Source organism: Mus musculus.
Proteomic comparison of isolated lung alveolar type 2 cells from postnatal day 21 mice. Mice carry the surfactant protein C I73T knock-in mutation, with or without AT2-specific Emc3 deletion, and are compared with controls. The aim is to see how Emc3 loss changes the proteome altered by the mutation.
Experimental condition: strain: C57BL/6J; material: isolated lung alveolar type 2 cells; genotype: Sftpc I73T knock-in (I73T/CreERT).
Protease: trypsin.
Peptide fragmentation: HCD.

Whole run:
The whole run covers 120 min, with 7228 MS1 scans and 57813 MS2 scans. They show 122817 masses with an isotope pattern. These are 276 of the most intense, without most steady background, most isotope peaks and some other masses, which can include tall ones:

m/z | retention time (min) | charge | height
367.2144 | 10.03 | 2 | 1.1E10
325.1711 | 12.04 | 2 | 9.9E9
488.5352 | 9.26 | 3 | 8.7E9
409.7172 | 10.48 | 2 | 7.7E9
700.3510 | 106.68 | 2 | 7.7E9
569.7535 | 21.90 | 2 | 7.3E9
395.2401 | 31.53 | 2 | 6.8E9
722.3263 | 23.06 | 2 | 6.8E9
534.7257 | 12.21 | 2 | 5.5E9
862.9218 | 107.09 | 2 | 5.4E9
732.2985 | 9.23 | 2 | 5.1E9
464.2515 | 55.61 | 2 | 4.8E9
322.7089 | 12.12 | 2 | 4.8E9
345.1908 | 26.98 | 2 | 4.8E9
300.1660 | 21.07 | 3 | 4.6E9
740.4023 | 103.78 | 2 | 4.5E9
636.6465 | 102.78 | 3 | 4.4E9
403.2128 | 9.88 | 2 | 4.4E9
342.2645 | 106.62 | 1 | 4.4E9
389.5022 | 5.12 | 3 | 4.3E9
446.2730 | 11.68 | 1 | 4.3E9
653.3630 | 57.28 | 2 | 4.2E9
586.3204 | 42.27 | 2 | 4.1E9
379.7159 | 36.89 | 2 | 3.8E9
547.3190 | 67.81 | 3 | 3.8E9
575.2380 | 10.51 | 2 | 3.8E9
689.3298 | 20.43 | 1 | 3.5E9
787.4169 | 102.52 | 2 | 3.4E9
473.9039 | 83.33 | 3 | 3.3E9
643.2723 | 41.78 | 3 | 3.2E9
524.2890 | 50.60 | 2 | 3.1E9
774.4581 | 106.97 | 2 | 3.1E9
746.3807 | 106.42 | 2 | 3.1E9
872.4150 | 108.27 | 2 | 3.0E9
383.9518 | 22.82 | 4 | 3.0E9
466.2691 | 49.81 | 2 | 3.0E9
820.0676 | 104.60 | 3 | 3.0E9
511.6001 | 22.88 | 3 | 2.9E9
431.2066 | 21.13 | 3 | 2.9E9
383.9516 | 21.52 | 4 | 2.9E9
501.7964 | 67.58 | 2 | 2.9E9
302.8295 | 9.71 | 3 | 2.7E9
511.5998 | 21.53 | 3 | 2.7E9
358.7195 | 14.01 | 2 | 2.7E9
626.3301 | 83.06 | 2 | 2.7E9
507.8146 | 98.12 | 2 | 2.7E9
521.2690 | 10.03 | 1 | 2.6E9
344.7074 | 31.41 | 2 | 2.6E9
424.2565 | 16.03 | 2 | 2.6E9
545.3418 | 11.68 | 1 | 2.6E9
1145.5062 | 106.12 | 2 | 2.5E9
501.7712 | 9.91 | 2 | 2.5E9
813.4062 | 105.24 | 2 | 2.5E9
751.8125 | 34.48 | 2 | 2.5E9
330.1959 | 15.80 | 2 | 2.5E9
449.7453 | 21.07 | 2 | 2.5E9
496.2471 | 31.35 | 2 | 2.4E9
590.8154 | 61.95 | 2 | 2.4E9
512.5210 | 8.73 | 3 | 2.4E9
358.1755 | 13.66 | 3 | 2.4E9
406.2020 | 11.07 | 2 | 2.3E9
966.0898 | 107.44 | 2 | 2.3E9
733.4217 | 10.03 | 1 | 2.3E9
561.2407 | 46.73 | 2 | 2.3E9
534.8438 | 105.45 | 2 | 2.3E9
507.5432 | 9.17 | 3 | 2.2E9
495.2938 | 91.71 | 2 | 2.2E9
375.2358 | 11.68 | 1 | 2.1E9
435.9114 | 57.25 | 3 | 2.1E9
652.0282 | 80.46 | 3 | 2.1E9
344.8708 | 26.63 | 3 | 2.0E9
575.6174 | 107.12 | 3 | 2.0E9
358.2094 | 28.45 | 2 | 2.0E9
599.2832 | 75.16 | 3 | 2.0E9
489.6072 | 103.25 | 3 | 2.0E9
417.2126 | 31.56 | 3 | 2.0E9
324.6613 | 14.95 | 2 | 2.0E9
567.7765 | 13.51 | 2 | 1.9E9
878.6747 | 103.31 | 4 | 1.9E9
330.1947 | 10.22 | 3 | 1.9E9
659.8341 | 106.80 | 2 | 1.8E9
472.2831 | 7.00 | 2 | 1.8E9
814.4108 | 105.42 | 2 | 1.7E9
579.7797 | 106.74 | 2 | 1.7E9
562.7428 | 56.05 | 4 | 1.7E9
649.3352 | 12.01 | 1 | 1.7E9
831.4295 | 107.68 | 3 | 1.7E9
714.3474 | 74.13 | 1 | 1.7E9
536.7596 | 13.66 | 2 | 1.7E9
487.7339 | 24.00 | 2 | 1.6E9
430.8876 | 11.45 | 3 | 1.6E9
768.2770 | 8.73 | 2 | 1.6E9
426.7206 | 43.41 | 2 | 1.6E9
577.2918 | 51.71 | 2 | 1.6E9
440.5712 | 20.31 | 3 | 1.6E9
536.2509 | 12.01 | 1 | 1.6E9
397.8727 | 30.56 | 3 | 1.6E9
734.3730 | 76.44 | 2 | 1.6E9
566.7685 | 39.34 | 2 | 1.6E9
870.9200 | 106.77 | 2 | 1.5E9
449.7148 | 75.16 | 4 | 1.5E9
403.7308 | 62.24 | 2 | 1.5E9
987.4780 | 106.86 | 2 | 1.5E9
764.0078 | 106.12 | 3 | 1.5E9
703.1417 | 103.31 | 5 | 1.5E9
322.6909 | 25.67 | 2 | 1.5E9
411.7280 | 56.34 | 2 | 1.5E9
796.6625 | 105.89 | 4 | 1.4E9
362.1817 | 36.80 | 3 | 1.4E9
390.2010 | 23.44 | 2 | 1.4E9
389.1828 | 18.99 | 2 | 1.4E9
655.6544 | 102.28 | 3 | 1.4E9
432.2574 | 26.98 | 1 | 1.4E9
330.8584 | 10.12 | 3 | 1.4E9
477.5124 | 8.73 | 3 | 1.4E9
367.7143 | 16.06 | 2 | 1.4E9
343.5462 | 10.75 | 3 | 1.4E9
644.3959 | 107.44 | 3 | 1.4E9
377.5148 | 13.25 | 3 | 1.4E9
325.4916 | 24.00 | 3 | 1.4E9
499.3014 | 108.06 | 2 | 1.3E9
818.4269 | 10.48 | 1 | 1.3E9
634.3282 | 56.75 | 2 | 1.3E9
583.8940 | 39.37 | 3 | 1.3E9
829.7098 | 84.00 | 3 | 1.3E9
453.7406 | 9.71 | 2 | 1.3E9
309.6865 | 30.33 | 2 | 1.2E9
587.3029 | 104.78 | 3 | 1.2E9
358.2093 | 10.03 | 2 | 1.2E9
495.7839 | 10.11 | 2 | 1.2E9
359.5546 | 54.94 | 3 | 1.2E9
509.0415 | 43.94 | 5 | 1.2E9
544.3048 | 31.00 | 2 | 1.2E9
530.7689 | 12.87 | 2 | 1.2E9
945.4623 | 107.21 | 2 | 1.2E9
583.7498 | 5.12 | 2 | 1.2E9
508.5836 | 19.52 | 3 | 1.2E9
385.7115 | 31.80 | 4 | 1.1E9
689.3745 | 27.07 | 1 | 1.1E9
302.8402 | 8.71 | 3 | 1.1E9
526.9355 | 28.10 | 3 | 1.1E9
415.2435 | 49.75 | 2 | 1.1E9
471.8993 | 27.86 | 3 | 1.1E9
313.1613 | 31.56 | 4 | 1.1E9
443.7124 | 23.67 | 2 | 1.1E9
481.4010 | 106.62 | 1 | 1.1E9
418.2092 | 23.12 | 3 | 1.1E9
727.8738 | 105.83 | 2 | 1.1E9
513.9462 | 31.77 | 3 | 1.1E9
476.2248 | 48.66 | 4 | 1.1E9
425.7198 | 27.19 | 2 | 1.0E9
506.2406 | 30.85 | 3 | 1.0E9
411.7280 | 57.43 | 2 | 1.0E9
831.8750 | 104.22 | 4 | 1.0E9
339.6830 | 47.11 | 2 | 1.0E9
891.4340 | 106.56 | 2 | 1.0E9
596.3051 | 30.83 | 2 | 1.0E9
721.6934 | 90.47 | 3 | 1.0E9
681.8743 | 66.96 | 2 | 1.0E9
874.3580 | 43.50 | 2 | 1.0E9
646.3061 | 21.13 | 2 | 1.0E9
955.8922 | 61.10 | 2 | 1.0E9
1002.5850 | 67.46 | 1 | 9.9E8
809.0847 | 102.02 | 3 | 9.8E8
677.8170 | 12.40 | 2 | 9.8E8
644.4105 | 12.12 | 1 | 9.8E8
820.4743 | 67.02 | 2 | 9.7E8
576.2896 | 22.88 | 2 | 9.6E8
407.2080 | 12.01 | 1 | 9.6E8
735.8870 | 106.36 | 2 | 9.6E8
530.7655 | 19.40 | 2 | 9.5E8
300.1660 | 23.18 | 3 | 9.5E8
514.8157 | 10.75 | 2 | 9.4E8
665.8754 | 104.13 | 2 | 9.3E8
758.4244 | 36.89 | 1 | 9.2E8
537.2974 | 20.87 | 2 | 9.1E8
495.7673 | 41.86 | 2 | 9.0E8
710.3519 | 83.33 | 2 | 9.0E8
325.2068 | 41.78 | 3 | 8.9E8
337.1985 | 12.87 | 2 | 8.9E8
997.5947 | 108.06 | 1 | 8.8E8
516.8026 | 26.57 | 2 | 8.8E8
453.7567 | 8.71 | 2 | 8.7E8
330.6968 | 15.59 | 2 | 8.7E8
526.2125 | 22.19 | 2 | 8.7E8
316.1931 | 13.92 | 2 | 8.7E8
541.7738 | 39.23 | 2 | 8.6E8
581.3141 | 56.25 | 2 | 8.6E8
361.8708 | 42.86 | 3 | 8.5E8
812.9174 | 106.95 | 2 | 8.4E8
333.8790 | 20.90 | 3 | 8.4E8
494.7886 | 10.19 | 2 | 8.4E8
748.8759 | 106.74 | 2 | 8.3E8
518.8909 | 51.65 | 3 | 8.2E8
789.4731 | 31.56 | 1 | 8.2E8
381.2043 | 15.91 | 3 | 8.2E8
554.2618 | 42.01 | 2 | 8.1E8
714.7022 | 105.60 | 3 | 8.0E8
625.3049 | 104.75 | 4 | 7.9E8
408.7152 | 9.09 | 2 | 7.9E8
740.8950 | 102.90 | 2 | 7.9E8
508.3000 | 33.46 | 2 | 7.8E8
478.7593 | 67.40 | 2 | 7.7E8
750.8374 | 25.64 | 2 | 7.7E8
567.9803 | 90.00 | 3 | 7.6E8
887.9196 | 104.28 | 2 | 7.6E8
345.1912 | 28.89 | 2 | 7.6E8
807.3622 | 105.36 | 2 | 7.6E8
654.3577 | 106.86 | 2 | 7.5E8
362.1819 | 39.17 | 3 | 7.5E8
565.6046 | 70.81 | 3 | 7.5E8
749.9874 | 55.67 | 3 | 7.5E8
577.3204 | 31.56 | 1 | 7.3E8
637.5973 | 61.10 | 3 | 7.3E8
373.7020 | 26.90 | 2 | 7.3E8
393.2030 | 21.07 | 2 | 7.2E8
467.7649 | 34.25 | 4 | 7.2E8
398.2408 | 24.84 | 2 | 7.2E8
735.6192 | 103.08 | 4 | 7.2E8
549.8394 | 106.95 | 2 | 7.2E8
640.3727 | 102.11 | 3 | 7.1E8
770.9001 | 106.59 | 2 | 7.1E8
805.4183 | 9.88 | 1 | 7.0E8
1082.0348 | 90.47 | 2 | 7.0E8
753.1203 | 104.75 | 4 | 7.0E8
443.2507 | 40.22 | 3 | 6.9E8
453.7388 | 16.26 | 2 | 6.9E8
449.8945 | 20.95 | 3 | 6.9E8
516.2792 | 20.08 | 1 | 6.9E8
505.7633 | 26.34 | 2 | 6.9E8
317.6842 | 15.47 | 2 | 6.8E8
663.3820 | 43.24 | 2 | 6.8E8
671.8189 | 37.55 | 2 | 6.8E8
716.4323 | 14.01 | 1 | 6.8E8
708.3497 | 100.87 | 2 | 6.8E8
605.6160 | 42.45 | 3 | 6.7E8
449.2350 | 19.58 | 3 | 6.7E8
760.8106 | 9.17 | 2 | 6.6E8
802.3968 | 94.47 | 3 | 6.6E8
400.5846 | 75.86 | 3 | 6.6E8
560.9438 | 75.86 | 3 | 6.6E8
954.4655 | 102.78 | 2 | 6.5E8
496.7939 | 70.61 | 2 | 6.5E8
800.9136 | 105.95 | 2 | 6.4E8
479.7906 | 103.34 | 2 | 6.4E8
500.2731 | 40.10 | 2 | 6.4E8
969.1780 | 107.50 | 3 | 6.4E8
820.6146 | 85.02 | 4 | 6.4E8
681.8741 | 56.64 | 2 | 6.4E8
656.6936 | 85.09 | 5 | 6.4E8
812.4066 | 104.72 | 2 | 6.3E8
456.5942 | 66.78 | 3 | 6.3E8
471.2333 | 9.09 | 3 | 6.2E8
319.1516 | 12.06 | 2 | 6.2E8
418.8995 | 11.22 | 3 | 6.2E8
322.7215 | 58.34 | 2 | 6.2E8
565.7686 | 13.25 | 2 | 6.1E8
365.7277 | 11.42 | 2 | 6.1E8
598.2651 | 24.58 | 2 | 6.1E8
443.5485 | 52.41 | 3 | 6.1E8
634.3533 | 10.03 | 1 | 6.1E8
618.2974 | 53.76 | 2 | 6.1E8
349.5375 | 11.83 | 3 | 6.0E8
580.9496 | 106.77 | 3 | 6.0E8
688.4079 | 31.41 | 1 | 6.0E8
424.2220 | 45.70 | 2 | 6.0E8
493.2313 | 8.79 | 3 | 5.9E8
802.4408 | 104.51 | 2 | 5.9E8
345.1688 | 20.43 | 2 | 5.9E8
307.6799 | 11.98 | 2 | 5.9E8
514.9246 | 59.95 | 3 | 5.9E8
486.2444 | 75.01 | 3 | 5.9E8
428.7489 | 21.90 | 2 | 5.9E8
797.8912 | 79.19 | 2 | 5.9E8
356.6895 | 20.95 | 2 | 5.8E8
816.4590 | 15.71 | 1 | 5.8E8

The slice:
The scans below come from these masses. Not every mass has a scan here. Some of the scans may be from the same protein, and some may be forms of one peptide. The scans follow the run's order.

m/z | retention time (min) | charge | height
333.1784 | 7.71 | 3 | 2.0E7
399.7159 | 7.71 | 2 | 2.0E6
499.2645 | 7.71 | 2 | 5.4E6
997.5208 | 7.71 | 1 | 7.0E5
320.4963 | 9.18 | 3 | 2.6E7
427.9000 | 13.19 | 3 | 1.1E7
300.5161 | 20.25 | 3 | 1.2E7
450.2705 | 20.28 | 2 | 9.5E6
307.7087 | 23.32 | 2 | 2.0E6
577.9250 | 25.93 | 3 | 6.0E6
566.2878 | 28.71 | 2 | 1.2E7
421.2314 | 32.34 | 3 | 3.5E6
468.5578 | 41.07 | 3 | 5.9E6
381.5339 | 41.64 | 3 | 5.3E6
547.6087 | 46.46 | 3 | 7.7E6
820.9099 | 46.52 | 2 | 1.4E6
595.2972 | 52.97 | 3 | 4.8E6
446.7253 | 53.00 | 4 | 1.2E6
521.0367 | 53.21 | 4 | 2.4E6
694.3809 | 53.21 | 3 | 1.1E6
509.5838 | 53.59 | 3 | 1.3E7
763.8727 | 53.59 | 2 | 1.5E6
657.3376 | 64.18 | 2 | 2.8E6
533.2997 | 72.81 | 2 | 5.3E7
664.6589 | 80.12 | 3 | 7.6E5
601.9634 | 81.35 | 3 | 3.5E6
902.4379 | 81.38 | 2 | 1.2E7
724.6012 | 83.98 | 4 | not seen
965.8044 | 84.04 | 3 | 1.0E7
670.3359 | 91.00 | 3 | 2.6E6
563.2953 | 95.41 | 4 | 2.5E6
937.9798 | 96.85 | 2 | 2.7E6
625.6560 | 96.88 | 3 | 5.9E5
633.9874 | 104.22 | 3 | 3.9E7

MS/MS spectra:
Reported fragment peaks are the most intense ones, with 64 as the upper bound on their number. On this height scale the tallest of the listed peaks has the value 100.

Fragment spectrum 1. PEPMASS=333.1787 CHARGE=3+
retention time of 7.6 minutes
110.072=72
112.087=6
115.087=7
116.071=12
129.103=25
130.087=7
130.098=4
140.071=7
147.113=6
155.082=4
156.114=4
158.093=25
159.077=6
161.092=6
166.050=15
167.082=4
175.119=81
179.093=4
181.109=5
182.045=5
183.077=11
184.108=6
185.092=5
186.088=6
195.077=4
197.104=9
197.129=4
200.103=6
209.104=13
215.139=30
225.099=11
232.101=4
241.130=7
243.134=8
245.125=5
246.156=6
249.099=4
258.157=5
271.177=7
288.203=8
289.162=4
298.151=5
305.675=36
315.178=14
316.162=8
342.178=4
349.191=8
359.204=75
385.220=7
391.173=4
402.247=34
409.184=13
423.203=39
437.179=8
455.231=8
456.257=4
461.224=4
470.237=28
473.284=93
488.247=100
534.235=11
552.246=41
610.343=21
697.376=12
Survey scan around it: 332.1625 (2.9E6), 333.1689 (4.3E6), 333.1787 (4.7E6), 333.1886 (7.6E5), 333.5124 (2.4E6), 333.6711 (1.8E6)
Top candidate: AQTSHANLR (high)
From: Ribosome-binding protein 1 (Rrbp1, Q99PL5)
What each peak is: y1 = 175.119; y2 = 288.203; y3 = 402.247; y4 = 473.284; y5 = 610.343; y5²⁺ = 305.675; y6 = 697.376; y6²⁺ = 349.191; b2 = 200.103; y1-NH3 = 158.093; y2-NH3 = 271.177; y3-NH3 = 385.220; y4-NH3 = 456.257; y8-NH3²⁺ = 455.231; b2-NH3 = 183.077; int(HA-CO) = 181.109; int(AN) = 186.088; int(SH-CO) = 197.104; int(HA) = 209.104; int(SH) = 225.099; imm H = 110.072; imm R-NH3 = 112.087

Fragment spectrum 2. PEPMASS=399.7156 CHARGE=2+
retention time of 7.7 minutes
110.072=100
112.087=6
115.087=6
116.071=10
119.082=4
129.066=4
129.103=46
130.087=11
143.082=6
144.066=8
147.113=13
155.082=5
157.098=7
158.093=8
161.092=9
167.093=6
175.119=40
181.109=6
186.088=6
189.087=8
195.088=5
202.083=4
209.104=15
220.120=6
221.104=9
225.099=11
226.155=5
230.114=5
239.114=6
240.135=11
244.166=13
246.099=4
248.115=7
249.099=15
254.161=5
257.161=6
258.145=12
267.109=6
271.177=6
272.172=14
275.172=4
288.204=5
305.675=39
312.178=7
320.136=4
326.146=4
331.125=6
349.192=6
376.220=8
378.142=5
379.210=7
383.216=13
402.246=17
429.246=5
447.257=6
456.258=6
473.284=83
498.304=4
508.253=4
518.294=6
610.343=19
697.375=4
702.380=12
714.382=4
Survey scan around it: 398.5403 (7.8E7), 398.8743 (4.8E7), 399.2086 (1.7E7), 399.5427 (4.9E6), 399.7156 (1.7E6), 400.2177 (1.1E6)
Compared with scan 1, the neutral mass is about 199.10 Da lighter. The two peak together, so the shorter may have broken off the longer in the ion source. The peaks in common include scan 1's y1, y2, y3, y4, y5, y5²⁺, y6 and y6²⁺.
Top candidate: TSHANLR (high)
From: Ribosome-binding protein 1 (Rrbp1, Q99PL5)
What each peak is: y1 = 175.119; y2 = 288.204; y3 = 402.246; y4 = 473.284; y5 = 610.343; y5²⁺ = 305.675; y6 = 697.375; y6²⁺ = 349.192; b2 = 189.087; b3 = 326.146; y1-NH3 = 158.093; y2-NH3 = 271.177; y4-NH3 = 456.258; a2 = 161.092; int(HA-CO) = 181.109; int(AN) = 186.088; int(HA) = 209.104; int(SH) = 225.099; imm H = 110.072; imm R-NH3 = 112.087

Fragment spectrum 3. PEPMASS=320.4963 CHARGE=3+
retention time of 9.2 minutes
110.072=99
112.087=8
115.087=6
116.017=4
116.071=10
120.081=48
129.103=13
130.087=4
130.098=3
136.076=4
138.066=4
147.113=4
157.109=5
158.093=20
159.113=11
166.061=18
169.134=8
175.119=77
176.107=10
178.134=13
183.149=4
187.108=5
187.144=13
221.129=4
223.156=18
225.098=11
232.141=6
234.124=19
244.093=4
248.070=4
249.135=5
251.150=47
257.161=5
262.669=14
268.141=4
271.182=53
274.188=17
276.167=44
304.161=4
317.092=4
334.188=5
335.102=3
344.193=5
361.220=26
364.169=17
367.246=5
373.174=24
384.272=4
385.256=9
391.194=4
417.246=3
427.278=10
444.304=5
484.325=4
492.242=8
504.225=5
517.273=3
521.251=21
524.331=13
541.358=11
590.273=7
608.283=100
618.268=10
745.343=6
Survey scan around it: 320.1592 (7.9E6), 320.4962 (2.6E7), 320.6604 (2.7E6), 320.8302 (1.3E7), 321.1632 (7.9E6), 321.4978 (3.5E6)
Top candidate: TLHSC[Carbamidomethyl]SVR (high)
From: Coatomer subunit beta (Copb1, Q9JIF7)
What each peak is: y1 = 175.119; y2 = 274.188; y3 = 361.220; y4 = 521.251; y5 = 608.283; y6 = 745.343; y6²⁺ = 373.174; y1-H2O = 157.109; y1-NH3 = 158.093; y2-NH3 = 257.161; y3-NH3 = 344.193; y4-NH3 = 504.225; y5-H2O = 590.273; y6-H2O²⁺ = 364.169; b3-H2O = 334.188; a2 = 187.144; int(SV-CO) = 159.113; int(SV) = 187.108; int(LH-CO) = 223.156; int(HS) = 225.098; int(SC[Carbamidomethyl]) = 248.070; int(LH) = 251.150; int(SC[Carbamidomethyl]S-H2O) = 317.092; int(SC[Carbamidomethyl]S) = 335.102; imm H = 110.072; imm R-NH3 = 112.087

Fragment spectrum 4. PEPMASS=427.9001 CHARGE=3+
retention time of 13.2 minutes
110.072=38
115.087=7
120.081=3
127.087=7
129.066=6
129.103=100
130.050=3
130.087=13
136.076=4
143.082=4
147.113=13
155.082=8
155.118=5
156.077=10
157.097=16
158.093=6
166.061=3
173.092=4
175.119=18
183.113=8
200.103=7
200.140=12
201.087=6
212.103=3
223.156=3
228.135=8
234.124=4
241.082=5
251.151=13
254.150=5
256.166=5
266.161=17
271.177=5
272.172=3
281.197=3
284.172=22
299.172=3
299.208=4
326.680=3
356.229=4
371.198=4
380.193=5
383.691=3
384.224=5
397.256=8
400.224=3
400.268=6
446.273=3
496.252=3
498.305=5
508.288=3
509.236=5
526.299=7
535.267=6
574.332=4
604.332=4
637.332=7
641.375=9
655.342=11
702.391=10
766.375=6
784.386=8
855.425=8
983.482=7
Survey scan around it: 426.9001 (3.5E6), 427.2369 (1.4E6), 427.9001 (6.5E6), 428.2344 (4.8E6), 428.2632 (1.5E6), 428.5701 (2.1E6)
Top candidate: AKVGAAEEELHK (high)
From: Ribosome-binding protein 1 (Rrbp1, Q99PL5)
What each peak is: y1 = 147.113; y2 = 284.172; y3 = 397.256; y4 = 526.299; y5 = 655.342; y6 = 784.386; y7 = 855.425; y9 = 983.482; b2 = 200.140; b3 = 299.208; b4 = 356.229; b6 = 498.305; y1-H2O = 129.103; y1-NH3 = 130.087; y2-H2O = 266.161; y4-H2O = 508.288; y5-H2O = 637.332; y6-H2O = 766.375; y6-H2O²⁺ = 383.691; b2-NH3 = 183.113; b3-H2O = 281.197; int(GAA) = 200.103; int(VGA) = 228.135; int(VGAA) = 299.172; int(ELH) = 380.193; int(EELH) = 509.236; imm H = 110.072

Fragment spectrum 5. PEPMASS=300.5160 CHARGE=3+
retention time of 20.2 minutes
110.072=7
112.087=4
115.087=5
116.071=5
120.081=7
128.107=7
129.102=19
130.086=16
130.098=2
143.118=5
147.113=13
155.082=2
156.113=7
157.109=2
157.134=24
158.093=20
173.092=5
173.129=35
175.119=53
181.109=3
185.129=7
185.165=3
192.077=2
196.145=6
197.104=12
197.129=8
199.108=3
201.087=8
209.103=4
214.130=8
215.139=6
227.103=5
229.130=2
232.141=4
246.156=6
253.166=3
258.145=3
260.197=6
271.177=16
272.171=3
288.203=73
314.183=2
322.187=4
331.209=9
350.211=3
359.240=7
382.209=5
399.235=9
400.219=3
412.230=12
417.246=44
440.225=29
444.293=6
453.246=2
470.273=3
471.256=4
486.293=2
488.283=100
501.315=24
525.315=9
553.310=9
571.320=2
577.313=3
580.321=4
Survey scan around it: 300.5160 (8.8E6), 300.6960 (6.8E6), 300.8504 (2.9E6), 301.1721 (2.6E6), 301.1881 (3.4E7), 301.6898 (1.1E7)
Top candidate: SIGRPELK (fairly high)
From: Pirin (Pir, Q9D711)
What each peak is: y1 = 147.113; y2 = 260.197; y4 = 486.293; y6²⁺ = 350.211; b3 = 258.145; y1-H2O = 129.102; y1-NH3 = 130.086; a2 = 173.129; imm R-NH3 = 112.087

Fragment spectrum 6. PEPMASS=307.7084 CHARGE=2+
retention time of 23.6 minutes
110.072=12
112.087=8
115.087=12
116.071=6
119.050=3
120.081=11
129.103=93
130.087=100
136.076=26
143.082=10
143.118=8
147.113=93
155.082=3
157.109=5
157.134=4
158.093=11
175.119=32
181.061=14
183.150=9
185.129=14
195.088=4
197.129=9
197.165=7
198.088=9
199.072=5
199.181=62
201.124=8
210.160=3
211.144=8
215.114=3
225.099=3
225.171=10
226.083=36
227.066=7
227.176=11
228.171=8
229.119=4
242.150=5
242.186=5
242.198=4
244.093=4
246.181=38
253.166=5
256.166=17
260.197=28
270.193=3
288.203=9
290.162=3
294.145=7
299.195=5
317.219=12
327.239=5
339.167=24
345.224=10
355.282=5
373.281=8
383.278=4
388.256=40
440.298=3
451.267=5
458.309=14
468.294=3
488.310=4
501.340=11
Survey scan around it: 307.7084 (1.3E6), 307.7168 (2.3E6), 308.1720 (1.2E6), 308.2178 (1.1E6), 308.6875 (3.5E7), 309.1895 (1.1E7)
Top candidate: no confident match

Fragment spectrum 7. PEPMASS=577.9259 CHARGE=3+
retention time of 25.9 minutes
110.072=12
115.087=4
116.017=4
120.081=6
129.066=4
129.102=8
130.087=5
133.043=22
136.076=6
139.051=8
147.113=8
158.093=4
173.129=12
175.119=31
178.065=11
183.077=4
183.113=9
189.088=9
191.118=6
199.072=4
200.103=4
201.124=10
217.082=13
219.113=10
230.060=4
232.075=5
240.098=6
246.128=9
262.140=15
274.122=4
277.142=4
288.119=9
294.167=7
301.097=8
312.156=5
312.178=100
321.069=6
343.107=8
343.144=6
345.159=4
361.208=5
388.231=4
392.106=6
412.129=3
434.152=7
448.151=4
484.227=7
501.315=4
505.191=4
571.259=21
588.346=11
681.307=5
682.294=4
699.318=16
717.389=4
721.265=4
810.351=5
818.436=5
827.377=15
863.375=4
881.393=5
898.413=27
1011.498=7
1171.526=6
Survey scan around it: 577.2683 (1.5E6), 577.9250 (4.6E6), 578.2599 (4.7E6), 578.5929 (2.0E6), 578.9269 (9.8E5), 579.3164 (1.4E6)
Top candidate: ISEAC[Carbamidomethyl]C[Carbamidomethyl]LAQQSGDHR (high)
From: a variant or close relative of Nuclear pore complex protein Nup98-Nup96 (Nup98, Q6PFD9)
What each peak is: y1 = 175.119; y2 = 312.178; y4 = 484.227; y5 = 571.259; y6 = 699.318; y7 = 827.377; y8 = 898.413; y9 = 1011.498; y10 = 1171.526; b2 = 201.124; b6 = 721.265; y1-NH3 = 158.093; y2-H2O = 294.167; y6-H2O = 681.307; y6-NH3 = 682.294; y7-NH3 = 810.351; y8-NH3 = 881.393; b2-H2O = 183.113; b3-H2O = 312.156; a2 = 173.129; int(SE-CO) = 189.088; int(SE-H2O) = 199.072; int(AQ) = 200.103; int(SE) = 217.082; int(AC[Carbamidomethyl]) = 232.075; int(C[Carbamidomethyl]L-CO) = 246.128; int(C[Carbamidomethyl]L) = 274.122; int(SEA) = 288.119; int(C[Carbamidomethyl]C[Carbamidomethyl]) = 321.069; int(C[Carbamidomethyl]LA) = 345.159; int(AC[Carbamidomethyl]C[Carbamidomethyl]) = 392.106; int(C[Carbamidomethyl]C[Carbamidomethyl]L) = 434.152; int(SEAC[Carbamidomethyl]) = 448.151; int(AC[Carbamidomethyl]C[Carbamidomethyl]L) = 505.191; imm H = 110.072; imm C(cam) = 133.043

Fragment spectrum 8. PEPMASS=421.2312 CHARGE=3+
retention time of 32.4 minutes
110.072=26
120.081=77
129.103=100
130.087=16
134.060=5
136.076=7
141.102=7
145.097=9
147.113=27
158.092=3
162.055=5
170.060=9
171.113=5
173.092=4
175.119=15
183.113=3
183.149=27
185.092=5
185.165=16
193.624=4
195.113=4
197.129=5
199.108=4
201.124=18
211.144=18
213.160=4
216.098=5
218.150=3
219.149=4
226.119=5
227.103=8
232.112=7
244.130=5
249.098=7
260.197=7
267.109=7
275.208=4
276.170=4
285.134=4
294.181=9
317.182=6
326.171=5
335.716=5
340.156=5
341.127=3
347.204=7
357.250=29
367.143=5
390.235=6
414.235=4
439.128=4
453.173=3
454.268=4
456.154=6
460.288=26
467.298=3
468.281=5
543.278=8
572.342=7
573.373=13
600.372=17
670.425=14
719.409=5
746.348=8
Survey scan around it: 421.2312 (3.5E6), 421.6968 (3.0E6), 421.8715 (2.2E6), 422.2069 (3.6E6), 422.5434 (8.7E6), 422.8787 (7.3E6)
Top candidate: KTSPEFSQPLK (high)
From: Thioredoxin-related transmembrane protein 1 (Tmx1, Q8VBT0)
What each peak is: y1 = 147.113; y2 = 260.197; y3 = 357.250; y5 = 572.342; y6 = 719.409; b3 = 317.182; b4 = 414.235; b5 = 543.278; y1-H2O = 129.103; y1-NH3 = 130.087; y4-H2O = 467.298; y4-NH3 = 468.281; b4-NH3²⁺ = 199.108; imm F = 120.081

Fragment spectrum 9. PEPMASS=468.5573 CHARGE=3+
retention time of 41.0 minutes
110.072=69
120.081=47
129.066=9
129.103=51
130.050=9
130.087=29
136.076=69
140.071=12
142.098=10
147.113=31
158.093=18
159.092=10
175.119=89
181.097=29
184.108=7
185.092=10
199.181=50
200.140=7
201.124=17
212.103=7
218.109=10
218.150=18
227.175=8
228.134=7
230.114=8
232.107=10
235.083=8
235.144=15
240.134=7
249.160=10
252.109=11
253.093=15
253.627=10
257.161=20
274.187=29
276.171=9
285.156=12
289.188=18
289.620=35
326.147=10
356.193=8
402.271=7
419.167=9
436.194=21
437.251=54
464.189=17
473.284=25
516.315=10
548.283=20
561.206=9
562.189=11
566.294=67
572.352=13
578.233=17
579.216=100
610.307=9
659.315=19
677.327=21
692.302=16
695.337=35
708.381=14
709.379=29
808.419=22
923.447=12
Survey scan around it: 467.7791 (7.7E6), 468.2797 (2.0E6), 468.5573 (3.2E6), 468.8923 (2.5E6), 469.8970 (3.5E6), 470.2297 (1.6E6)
Top candidate: QTNHDLEEYVR (high)
From: Testis specific 10 (Tsga10, A0A668KLF4)
What each peak is: y1 = 175.119; y2 = 274.187; y3 = 437.251; y4 = 566.294; y5 = 695.337; y6 = 808.419; y7 = 923.447; b2 = 230.114; y1-NH3 = 158.093; y2-NH3 = 257.161; y4-H2O = 548.283; y5-H2O = 677.327; b2-H2O = 212.103; b3-H2O = 326.147; b4-NH3 = 464.189; b4-H2O²⁺ = 232.107; b5-H2O = 578.233; b5-NH3 = 579.216; b5-H2O²⁺ = 289.620; b6-NH3 = 692.302; int(NH) = 252.109; int(HD) = 253.093; imm H = 110.072; imm Y = 136.076

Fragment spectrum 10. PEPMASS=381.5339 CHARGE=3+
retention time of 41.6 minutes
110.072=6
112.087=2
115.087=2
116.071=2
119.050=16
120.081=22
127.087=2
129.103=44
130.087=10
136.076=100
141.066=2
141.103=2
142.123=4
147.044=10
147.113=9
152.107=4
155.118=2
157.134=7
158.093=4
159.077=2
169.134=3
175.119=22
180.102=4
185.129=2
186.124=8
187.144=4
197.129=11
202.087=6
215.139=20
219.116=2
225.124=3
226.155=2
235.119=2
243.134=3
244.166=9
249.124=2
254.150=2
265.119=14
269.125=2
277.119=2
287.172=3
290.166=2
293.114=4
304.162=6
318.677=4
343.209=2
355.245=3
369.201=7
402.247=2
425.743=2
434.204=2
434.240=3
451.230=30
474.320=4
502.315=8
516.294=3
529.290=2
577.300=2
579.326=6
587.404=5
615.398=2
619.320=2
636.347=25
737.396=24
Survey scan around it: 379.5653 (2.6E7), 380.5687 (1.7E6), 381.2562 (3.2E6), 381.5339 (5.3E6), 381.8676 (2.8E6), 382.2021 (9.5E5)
Top candidate: YELTGKFER (high)
From: Annexin A6 (Anxa6, P14824)
What each peak is: y1 = 175.119; y2 = 304.162; y3 = 451.230; y4 = 579.326; y4²⁺ = 290.166; y5 = 636.347; y5²⁺ = 318.677; y6 = 737.396; y6²⁺ = 369.201; y7²⁺ = 425.743; b2 = 293.114; y1-NH3 = 158.093; y3-NH3 = 434.204; y5-NH3 = 619.320; a2 = 265.119; int(TG-H2O) = 141.066; int(TG) = 159.077; int(GK) = 186.124; int(LT-CO) = 187.144; int(LT-H2O) = 197.129; int(LT) = 215.139; int(EL-H2O) = 225.124; int(EL) = 243.134; int(FE-CO) = 249.124; int(FE) = 277.119; int(TGK) = 287.172; int(TGKF) = 434.240; imm R-NH3 = 112.087; imm F = 120.081; imm Y = 136.076

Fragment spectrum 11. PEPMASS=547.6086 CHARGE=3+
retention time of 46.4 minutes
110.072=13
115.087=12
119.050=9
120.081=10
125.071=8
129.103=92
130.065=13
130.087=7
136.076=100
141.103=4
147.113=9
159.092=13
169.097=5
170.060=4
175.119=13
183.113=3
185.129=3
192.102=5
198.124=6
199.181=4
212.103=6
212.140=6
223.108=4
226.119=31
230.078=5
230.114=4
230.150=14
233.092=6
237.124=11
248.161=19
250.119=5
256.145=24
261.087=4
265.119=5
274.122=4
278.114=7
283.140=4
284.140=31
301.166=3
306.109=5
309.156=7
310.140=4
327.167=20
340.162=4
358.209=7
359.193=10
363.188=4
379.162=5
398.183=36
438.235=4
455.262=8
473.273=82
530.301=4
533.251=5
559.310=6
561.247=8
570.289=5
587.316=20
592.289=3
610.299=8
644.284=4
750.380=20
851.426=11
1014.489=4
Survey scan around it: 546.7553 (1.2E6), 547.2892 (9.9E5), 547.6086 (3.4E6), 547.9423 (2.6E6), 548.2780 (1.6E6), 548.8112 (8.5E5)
Top candidate: TKPWNYTYNPQTK (high)
From: Glycogenin-1 (Gyg1, Q9R062)
What each peak is: y1 = 147.113; y2 = 248.161; y4 = 473.273; y5 = 587.316; y6 = 750.380; y7 = 851.426; y8 = 1014.489; b2 = 230.150; y1-H2O = 129.103; y1-NH3 = 130.087; y3-H2O = 358.209; y3-NH3 = 359.193; y4-H2O = 455.262; y5-NH3 = 570.289; b2-H2O = 212.140; b5-NH3 = 610.299; int(PQ-CO) = 198.124; int(NP) = 212.103; int(PQ) = 226.119; int(QT) = 230.114; int(YT-CO) = 237.124; int(NY-CO) = 250.119; int(PW-CO) = 256.145; int(YT) = 265.119; int(NY) = 278.114; int(PW) = 284.140; int(PQT-H2O) = 309.156; int(PQT) = 327.167; int(NPQ) = 340.162; int(NYT) = 379.162; int(PWN) = 398.183; int(PWNY) = 561.247; imm Y = 136.076; imm W = 159.092

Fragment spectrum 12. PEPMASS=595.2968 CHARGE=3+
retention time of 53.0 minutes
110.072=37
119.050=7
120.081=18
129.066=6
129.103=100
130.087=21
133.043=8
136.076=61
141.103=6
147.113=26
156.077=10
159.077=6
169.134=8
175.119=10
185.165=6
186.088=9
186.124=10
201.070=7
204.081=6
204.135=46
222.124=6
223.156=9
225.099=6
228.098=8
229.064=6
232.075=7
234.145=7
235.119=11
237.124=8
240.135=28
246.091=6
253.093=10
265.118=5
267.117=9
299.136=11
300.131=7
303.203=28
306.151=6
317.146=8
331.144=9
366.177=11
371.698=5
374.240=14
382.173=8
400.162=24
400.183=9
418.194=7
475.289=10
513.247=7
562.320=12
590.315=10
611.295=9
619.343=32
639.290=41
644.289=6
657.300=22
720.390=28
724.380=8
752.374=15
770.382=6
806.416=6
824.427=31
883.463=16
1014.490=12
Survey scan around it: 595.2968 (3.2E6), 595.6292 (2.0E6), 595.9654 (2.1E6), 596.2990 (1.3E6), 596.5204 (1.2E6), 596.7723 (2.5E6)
Top candidate: EKFDHIMYTGSTAVGK (high)
From: Aldehyde dehydrogenase, dimeric NADP-preferring (Aldh3a1, P47739)
What each peak is: y1 = 147.113; y2 = 204.135; y3 = 303.203; y4 = 374.240; y5 = 475.289; y6 = 562.320; y7 = 619.343; y8 = 720.390; y10 = 1014.490; b5 = 657.300; b6 = 770.382; y1-H2O = 129.103; y1-NH3 = 130.087; y2-H2O = 186.124; b2-H2O = 240.135; b5-H2O = 639.290; b6-H2O = 752.374; int(TG) = 159.077; int(DH-CO) = 225.099; int(YT-CO) = 237.124; int(DH) = 253.093; int(YT) = 265.118; int(GSTA) = 317.146; int(DHI) = 366.177; int(FDH) = 400.162; int(FDHI) = 513.247; imm H = 110.072; imm F = 120.081; imm Y = 136.076

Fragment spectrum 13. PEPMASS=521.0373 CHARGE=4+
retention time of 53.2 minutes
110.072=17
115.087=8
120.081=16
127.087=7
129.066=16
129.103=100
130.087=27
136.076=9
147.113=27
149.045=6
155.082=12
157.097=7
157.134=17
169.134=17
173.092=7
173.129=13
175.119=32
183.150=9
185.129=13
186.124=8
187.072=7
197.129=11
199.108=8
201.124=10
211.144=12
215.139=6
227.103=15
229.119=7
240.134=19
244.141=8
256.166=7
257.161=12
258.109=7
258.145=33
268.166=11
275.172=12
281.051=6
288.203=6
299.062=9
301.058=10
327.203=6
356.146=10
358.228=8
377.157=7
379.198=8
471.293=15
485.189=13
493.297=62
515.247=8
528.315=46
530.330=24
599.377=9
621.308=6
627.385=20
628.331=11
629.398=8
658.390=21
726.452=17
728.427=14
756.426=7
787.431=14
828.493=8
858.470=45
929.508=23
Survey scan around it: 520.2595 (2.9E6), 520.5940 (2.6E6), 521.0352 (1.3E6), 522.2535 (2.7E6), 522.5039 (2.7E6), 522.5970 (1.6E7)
Top candidate: KEAGELKPEEEITVGPVQK (high)
From: Coatomer subunit beta (Copb1, Q9JIF7)
What each peak is: y1 = 147.113; y2 = 275.172; y4 = 471.293; y5 = 528.315; y6 = 627.385; y7 = 728.427; b2 = 258.145; b5 = 515.247; b6 = 628.331; b7 = 756.426; y1-H2O = 129.103; y1-NH3 = 130.087; y2-H2O = 257.161; b2-H2O = 240.134; int(EAG) = 258.109; int(PEE) = 356.146; int(PEEE) = 485.189
Apparently also in the isolation window: LAAEQELIR [z=2] - y1 = 175.119; b2 = 185.129; b3 = 256.166; y2 = 288.203; y4 = 530.330; y5 = 658.390; y6 = 787.431; y7 = 858.470; y8 = 929.508

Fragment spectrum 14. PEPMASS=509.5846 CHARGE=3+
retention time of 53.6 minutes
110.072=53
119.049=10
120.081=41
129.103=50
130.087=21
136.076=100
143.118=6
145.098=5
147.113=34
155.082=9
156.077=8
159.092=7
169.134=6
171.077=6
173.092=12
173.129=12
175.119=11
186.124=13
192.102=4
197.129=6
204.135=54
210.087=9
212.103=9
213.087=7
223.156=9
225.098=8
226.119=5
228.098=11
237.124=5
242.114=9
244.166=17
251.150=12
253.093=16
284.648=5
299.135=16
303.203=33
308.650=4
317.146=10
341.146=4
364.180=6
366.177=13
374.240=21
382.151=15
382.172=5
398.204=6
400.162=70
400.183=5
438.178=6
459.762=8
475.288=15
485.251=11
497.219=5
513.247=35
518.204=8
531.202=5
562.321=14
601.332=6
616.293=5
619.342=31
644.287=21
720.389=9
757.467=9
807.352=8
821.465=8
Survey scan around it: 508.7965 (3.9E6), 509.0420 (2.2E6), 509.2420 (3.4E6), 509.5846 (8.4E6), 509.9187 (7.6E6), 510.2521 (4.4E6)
Relative to scan 12, this peptide measures about 257.14 Da lighter. Shared peaks include that scan's y1, y2, y3, y4, y5, y6, y7 and y8. Moved by the same mass: scan 12's b5 to 400.162 (b3 here), b6 to 513.247 (b4 here).
Top candidate: FDHIMYTGSTAVGK (high)
From: Aldehyde dehydrogenase, dimeric NADP-preferring (Aldh3a1, P47739)
What each peak is: y1 = 147.113; y2 = 204.135; y3 = 303.203; y4 = 374.240; y5 = 475.288; y6 = 562.321; y7 = 619.342; y8 = 720.389; b3 = 400.162; b4 = 513.247; b5 = 644.287; b6 = 807.352; y1-H2O = 129.103; y1-NH3 = 130.087; y2-H2O = 186.124; y7-H2O = 601.332; b3-H2O = 382.151; a4 = 485.251; a5 = 616.293; int(TA-CO) = 145.098; int(TA-H2O) = 155.082; int(TA) = 173.092; int(HI-CO) = 223.156; int(DH-CO) = 225.098; int(HI) = 251.150; int(DH) = 253.093; int(GSTA) = 317.146; int(DHI) = 366.177; int(DHIM) = 497.219; imm H = 110.072; imm F = 120.081; imm Y = 136.076

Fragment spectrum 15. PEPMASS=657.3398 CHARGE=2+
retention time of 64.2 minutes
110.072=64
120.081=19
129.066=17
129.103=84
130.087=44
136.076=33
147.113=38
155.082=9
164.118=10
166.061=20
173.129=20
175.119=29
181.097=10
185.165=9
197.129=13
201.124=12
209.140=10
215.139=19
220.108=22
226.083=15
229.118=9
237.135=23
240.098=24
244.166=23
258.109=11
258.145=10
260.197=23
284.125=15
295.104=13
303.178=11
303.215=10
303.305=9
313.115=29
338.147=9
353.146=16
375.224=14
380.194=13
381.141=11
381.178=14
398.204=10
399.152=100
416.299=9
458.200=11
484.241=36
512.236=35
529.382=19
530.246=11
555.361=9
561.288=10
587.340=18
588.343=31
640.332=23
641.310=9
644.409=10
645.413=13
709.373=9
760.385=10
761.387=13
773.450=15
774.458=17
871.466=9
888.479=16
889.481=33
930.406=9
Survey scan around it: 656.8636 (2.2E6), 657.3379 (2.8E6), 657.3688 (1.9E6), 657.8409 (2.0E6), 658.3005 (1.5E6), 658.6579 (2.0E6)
Top candidate: [Gln->pyro-Glu]-QNSLDEDLIRK (high)
From: Ubiquitin-like modifier-activating enzyme 1 (Uba1, Q02053)
What each peak is: y1 = 147.113; y2 = 303.215; y3 = 416.299; y4 = 529.382; y5 = 644.409; y6 = 773.450; y7 = 888.479; b2 = 226.083; b3 = 313.115; y1-H2O = 129.103; y1-NH3 = 130.087; b3-H2O = 295.104

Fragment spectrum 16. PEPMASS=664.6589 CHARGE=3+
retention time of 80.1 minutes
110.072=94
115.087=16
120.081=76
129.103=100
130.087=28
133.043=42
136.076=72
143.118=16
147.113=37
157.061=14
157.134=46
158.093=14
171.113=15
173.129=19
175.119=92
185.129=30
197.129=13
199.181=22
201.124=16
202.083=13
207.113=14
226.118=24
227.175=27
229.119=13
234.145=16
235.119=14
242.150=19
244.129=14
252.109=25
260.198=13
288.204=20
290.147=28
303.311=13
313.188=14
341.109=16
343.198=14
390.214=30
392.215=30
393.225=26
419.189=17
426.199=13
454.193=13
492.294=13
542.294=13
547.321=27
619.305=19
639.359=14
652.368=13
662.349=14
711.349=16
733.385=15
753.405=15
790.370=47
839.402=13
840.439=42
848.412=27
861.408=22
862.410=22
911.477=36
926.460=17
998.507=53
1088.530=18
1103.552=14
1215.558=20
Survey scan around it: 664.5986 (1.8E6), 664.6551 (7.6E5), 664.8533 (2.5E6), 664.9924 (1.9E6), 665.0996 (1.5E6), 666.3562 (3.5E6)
Top candidate: YRDLYQASFDADSATLR (high)
From: Integrator complex subunit 7 (Ints7, Q7TQK1)
What each peak is: y1 = 175.119; y2 = 288.204; y5 = 547.321; y6 = 662.349; y7 = 733.385; y8 = 848.412; b5 = 711.349; b6 = 839.402; y1-NH3 = 158.093; imm F = 120.081; imm Y = 136.076
Apparently also in the isolation window: LAGALAHNPNSGLHTINLAGNSLEDR [z=4] - b2 = 185.129; b3 = 242.150; y2 = 290.147; b4 = 313.188; y3 = 419.189; y5 = 619.305; y7 = 790.370; y8 = 861.408; y10 = 1088.530

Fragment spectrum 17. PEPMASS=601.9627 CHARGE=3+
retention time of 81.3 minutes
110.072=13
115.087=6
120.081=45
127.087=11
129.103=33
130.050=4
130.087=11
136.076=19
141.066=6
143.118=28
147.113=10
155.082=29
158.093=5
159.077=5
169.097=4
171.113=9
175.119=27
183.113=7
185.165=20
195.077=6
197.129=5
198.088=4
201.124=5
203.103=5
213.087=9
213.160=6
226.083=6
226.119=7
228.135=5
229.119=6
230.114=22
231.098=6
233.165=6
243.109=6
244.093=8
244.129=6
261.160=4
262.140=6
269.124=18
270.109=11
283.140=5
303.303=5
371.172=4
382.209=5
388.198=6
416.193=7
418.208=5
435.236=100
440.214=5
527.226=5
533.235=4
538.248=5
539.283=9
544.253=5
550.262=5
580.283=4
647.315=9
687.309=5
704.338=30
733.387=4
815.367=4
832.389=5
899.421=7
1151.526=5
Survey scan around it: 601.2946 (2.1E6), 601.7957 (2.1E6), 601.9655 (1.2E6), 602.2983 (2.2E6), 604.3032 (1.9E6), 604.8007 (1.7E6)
Top candidate: GLGTEVPGNFQGPDPYR (high)
From: Transmembrane protein 205 (Tmem205, Q91XE8)
What each peak is: y1 = 175.119; y3 = 435.236; y4 = 550.262; y5 = 647.315; y6 = 704.338; y7 = 832.389; b2 = 171.113; b3 = 228.135; y1-NH3 = 158.093; y3-NH3 = 418.208; y4-NH3 = 533.235; y6-NH3 = 687.309; y7-NH3 = 815.367; y9-H2O²⁺ = 538.248; b5-H2O = 440.214; b6-H2O = 539.283; a2 = 143.118; int(PG-CO) = 127.087; int(GT-H2O) = 141.066; int(PG) = 155.082; int(GT) = 159.077; int(VP) = 197.129; int(EV-CO) = 201.124; int(TE-CO) = 203.103; int(PD) = 213.087; int(EV) = 229.119; int(TE) = 231.098; int(PGN) = 269.124; int(GPD) = 270.109; int(QGP) = 283.140; int(PGNF) = 416.193; int(PGNFQ) = 544.253; imm F = 120.081; imm Y = 136.076

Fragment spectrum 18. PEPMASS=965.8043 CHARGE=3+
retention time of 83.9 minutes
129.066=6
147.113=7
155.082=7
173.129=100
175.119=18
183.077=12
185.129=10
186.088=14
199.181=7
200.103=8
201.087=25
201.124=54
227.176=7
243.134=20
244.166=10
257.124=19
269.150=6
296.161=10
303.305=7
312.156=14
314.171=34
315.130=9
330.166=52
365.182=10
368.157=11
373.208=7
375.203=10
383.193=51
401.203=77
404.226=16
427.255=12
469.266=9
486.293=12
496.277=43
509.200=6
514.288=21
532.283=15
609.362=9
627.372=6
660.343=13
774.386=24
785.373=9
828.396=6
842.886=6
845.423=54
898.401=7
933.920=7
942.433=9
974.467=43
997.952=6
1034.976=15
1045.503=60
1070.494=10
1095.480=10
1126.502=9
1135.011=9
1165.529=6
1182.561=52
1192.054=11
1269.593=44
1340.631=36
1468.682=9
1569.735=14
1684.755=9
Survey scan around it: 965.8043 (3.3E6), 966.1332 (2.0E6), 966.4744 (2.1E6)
Top candidate: SIEALLEAGQAQDTQASHAEANQQQTR (high)
From: Ribosome-binding protein 1 (Rrbp1, Q99PL5)
What each peak is: y1 = 175.119; y3 = 404.226; y4 = 532.283; y5 = 660.343; y6 = 774.386; y7 = 845.423; y8 = 974.467; y9 = 1045.503; y10 = 1182.561; y11 = 1269.593; y12 = 1340.631; y13 = 1468.682; y14 = 1569.735; y14²⁺ = 785.373; y15 = 1684.755; y15²⁺ = 842.886; y17²⁺ = 942.433; y19²⁺ = 1034.976; y20²⁺ = 1070.494; y21²⁺ = 1135.011; b2 = 201.124; b3 = 330.166; b4 = 401.203; b5 = 514.288; b6 = 627.372; y7-NH3 = 828.396; y10-NH3 = 1165.529; y16-NH3²⁺ = 898.401; y17-NH3²⁺ = 933.920; y18-NH3²⁺ = 997.952; y21-NH3²⁺ = 1126.502; b3-H2O = 312.156; b4-H2O = 383.193; b5-H2O = 496.277; b6-H2O = 609.362; a2 = 173.129; a4 = 373.208; a5 = 486.293; int(AG) = 129.066; int(EA-H2O) = 183.077; int(AL) = 185.129; int(GQ) = 186.088; int(LL-CO) = 199.181; int(QA) = 200.103; int(EA) = 201.087; int(LL) = 227.176; int(IE) = 243.134; int(QQ) = 257.124; int(IEA-H2O) = 296.161; int(IEA) = 314.171; int(AQD) = 315.130; int(IEAL) = 427.255

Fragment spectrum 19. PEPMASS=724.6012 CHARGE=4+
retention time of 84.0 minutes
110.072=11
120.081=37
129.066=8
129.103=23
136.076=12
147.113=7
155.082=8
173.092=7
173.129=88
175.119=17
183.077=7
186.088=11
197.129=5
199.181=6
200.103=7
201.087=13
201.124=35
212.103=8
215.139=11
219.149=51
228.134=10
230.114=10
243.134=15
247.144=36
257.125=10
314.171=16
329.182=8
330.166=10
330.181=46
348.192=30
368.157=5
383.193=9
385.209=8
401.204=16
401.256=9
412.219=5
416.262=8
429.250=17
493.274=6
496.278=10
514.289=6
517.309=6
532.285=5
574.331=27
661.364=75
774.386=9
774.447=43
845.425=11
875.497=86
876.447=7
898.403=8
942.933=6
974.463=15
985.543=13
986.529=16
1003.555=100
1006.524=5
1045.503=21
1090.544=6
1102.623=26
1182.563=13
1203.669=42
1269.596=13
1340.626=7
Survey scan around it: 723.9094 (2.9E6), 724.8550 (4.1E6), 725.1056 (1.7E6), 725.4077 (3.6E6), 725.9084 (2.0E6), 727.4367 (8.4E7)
The same neutral mass as scan 18, in a different charge state and at about the same time. Recurring here: that scan's y4, y6, y7, y8, y9, y10, y11 and y12.
Top candidate: SIEALLEAGQAQDTQASHAEANQQQTR (high)
From: Ribosome-binding protein 1 (Rrbp1, Q99PL5)
What each peak is: y1 = 175.119; y4 = 532.285; y6 = 774.386; y7 = 845.425; y8 = 974.463; y9 = 1045.503; y10 = 1182.563; y11 = 1269.596; y12 = 1340.626; b2 = 201.124; b3 = 330.166; b4 = 401.204; b5 = 514.289; y16-NH3²⁺ = 898.403; b4-H2O = 383.193; b5-H2O = 496.278; a2 = 173.129; int(AGQ) = 257.125; int(IEA) = 314.171; imm H = 110.072
Apparently also in the isolation window: FVTVQTISGTGALR [z=2] - b2 = 247.144; b3 = 348.192; y4 = 416.262; y5 = 517.309; y6 = 574.331; y7 = 661.364; y8 = 774.447; y9 = 875.497; y10 = 1003.555; y11 = 1102.623; y12 = 1203.669

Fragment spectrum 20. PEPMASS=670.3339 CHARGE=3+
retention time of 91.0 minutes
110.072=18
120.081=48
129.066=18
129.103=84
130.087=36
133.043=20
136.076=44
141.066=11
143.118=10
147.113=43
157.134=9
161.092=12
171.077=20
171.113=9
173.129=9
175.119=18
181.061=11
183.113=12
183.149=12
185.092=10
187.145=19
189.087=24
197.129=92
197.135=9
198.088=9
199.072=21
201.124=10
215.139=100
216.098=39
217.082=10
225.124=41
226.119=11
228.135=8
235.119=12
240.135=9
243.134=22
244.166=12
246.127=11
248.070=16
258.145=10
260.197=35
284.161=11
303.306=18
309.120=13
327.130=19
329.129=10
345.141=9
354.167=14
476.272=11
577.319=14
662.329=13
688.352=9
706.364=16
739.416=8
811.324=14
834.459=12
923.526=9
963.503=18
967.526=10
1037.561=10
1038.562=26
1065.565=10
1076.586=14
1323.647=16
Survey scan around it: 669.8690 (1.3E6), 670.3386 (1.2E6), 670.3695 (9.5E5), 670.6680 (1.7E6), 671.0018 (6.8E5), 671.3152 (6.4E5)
Top candidate: ELESQVSC[Carbamidomethyl]LEKETSELK (high)
From: Ribosome-binding protein 1 (Rrbp1, Q99PL5)
What each peak is: y1 = 147.113; y2 = 260.197; y4 = 476.272; y5 = 577.319; y6 = 706.364; y7 = 834.459; y8 = 963.503; y9 = 1076.586; y11 = 1323.647; y11²⁺ = 662.329; b2 = 243.134; y1-H2O = 129.103; y1-NH3 = 130.087; y6-H2O = 688.352; b2-H2O = 225.124; b3-H2O = 354.167; a2 = 215.139; int(ESQ-H2O) = 327.130; int(ESQ) = 345.141; imm C(cam) = 133.043

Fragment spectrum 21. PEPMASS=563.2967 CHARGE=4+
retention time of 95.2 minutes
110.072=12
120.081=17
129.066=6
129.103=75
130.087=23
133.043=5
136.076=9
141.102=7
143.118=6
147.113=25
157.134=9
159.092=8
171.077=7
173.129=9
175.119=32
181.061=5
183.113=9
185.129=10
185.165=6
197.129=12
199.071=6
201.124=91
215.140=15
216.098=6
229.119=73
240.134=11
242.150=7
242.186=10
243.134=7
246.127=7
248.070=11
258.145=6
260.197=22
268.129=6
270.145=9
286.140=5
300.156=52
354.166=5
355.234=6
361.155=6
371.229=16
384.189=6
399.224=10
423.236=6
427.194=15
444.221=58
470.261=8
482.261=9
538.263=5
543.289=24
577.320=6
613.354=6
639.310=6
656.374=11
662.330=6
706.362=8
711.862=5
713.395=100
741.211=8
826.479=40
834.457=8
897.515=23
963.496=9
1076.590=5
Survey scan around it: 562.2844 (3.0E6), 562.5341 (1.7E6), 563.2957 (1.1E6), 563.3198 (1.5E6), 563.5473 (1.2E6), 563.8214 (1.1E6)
Against scan 20, this peptide measures about 241.18 Da heavier. Recurring here: that scan's y1, y2, y5, y6, y7, y8, y9 and y11²⁺.
Top candidate: LKELESQVSC[Carbamidomethyl]LEKETSELK (high)
From: Ribosome-binding protein 1 (Rrbp1, Q99PL5)
What each peak is: y1 = 147.113; y2 = 260.197; y5 = 577.320; y6 = 706.362; y7 = 834.457; y8 = 963.496; y9 = 1076.590; y11²⁺ = 662.330; y12²⁺ = 711.862; b2 = 242.186; b3 = 371.229; b5 = 613.354; y1-H2O = 129.103; y1-NH3 = 130.087; imm C(cam) = 133.043

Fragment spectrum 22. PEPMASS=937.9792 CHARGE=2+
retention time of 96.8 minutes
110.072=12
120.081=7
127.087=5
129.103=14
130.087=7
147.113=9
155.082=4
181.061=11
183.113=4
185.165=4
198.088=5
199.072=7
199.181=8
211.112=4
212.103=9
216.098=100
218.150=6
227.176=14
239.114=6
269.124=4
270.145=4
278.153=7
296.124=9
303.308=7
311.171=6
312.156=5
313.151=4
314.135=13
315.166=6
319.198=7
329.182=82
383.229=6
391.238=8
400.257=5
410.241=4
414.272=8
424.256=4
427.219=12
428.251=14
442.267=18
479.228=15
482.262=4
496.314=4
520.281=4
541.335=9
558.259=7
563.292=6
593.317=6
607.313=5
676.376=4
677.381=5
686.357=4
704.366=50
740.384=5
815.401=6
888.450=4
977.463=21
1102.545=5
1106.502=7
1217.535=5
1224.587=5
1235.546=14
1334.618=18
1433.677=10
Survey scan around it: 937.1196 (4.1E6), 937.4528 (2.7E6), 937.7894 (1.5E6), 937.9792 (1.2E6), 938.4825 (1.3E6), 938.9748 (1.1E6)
Top candidate: SQLIVVEEGSEPSELMK (high)
From: Scinderin (Scin, Q60604)
What each peak is: y1 = 147.113; y2 = 278.153; y3 = 391.238; y4 = 520.281; y5 = 607.313; y6 = 704.366; y9 = 977.463; y10 = 1106.502; y11 = 1235.546; y12 = 1334.618; y13 = 1433.677; b2 = 216.098; b3 = 329.182; b4 = 442.267; b5 = 541.335; y1-H2O = 129.103; y1-NH3 = 130.087; y6-H2O = 686.357; y7-H2O = 815.401; y11-H2O = 1217.535; b2-H2O = 198.088; b2-NH3 = 199.072; b3-H2O = 311.171; b3-NH3 = 312.156; b4-H2O = 424.256; a4 = 414.272; int(LI-CO) = 199.181; int(LI) = 227.176; int(SEP-H2O) = 296.124; int(SEP) = 314.135; int(PSEL) = 427.219; int(PSELM) = 558.259
Apparently also in the isolation window: HTGPGILSM[Oxidation]ANAGPNTNGSQFFIC[Carbamidomethyl]TAK [z=3] - y2 = 218.150; b2 = 239.114; y3 = 319.198; y4 = 479.228; b6 = 563.292; b7 = 676.376

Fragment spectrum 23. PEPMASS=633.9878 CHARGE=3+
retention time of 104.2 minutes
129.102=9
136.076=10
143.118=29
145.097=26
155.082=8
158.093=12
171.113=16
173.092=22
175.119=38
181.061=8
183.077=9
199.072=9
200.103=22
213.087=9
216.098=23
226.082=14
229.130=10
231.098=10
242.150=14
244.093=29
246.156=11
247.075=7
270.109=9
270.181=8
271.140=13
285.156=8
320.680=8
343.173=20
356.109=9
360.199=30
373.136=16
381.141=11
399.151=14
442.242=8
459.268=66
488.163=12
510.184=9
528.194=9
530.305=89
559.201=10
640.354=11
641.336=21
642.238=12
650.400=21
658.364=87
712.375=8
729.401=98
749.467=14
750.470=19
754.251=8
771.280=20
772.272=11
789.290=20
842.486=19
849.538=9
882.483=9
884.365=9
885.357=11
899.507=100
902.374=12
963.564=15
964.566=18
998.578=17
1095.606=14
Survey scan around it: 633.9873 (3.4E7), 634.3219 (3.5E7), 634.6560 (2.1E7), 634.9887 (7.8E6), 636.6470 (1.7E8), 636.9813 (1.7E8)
Top candidate: NEEDATELVGLAQAVNAR (high)
From: Ubiquitin-like modifier-activating enzyme 1 (Uba1, Q02053)
What each peak is: y1 = 175.119; y2 = 246.156; y3 = 360.199; y4 = 459.268; y5 = 530.305; y6 = 658.364; y7 = 729.401; y8 = 842.486; y9 = 899.507; y10 = 998.578; b2 = 244.093; b3 = 373.136; b4 = 488.163; b5 = 559.201; b7 = 789.290; b8 = 902.374; y1-NH3 = 158.093; y2-NH3 = 229.130; y3-NH3 = 343.173; y4-NH3 = 442.242; y6-NH3 = 641.336; y7-NH3 = 712.375; y9-NH3 = 882.483; b2-H2O = 226.082; b3-NH3 = 356.109; b6-H2O = 642.238; b7-H2O = 771.280; b8-H2O = 884.365; a2 = 216.098; int(GL-CO) = 143.118; int(AT-CO) = 145.097; int(AT-H2O) = 155.082; int(GL) = 171.113; int(AT) = 173.092; int(AQ) = 200.103; int(TE-H2O) = 213.087; int(TE) = 231.098; int(GLA) = 242.150; int(LVG) = 270.181; int(AQA) = 271.140; int(AVN) = 285.156

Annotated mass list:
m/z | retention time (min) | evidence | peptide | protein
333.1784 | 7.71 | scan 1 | AQTSHANLR | Rrbp1
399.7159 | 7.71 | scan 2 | TSHANLR | Rrbp1
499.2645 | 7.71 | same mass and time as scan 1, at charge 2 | AQTSHANLR | Rrbp1
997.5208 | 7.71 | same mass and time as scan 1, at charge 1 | AQTSHANLR | Rrbp1
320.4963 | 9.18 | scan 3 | TLHSC[Carbamidomethyl]SVR | Copb1
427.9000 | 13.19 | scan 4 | AKVGAAEEELHK | Rrbp1
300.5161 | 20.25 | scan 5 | SIGRPELK | Pir
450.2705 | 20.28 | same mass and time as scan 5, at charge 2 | SIGRPELK | Pir
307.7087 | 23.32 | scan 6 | unlabelled | -
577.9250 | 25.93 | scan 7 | ISEAC[Carbamidomethyl]C[Carbamidomethyl]LAQQSGDHR | a variant or close relative of Nup98
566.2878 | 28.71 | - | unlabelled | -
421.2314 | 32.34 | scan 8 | KTSPEFSQPLK | Tmx1
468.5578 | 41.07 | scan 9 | QTNHDLEEYVR | Tsga10
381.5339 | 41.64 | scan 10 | YELTGKFER | Anxa6
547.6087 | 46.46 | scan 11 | TKPWNYTYNPQTK | Gyg1
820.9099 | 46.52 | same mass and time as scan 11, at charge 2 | TKPWNYTYNPQTK | Gyg1
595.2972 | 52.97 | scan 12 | EKFDHIMYTGSTAVGK | Aldh3a1
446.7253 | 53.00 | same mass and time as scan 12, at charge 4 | EKFDHIMYTGSTAVGK | Aldh3a1
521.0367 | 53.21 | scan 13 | KEAGELKPEEEITVGPVQK | Copb1
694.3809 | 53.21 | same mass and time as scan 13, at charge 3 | KEAGELKPEEEITVGPVQK | Copb1
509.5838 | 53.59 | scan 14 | FDHIMYTGSTAVGK | Aldh3a1
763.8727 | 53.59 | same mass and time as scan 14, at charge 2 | FDHIMYTGSTAVGK | Aldh3a1
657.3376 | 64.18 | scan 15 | [Gln->pyro-Glu]-QNSLDEDLIRK | Uba1
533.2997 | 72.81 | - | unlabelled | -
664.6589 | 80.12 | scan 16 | YRDLYQASFDADSATLR | Ints7
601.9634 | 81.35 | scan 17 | GLGTEVPGNFQGPDPYR | Tmem205
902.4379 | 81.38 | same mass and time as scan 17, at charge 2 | GLGTEVPGNFQGPDPYR | Tmem205
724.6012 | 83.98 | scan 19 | SIEALLEAGQAQDTQASHAEANQQQTR | Rrbp1
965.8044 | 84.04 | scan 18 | SIEALLEAGQAQDTQASHAEANQQQTR | Rrbp1
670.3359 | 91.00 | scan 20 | ELESQVSC[Carbamidomethyl]LEKETSELK | Rrbp1
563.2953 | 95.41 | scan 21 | LKELESQVSC[Carbamidomethyl]LEKETSELK | Rrbp1
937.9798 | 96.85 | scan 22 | SQLIVVEEGSEPSELMK | Scin
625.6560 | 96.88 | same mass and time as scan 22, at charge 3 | SQLIVVEEGSEPSELMK | Scin
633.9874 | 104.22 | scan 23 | NEEDATELVGLAQAVNAR | Uba1

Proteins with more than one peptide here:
- Scans 1, 2, 4, 18, 19, 20 and 21: 6 peptides of Ribosome-binding protein 1 (Rrbp1, Q99PL5). These scans cover residues 1097-1105, 1162-1207 and 1357-1368 of its 1605 residues.
- Scans 3 and 13: 2 peptides of Coatomer subunit beta (Copb1, Q9JIF7). These scans cover residues 386-393 and 495-513 of its 953 residues.
- Scans 12 and 14: 2 peptides of Aldehyde dehydrogenase, dimeric NADP-preferring (Aldh3a1, P47739). These scans cover residues 179-194 of its 453 residues.
- Scans 15 and 23: 2 peptides of Ubiquitin-like modifier-activating enzyme 1 (Uba1, Q02053). These scans cover residues 351-368 and 375-385 of its 1058 residues.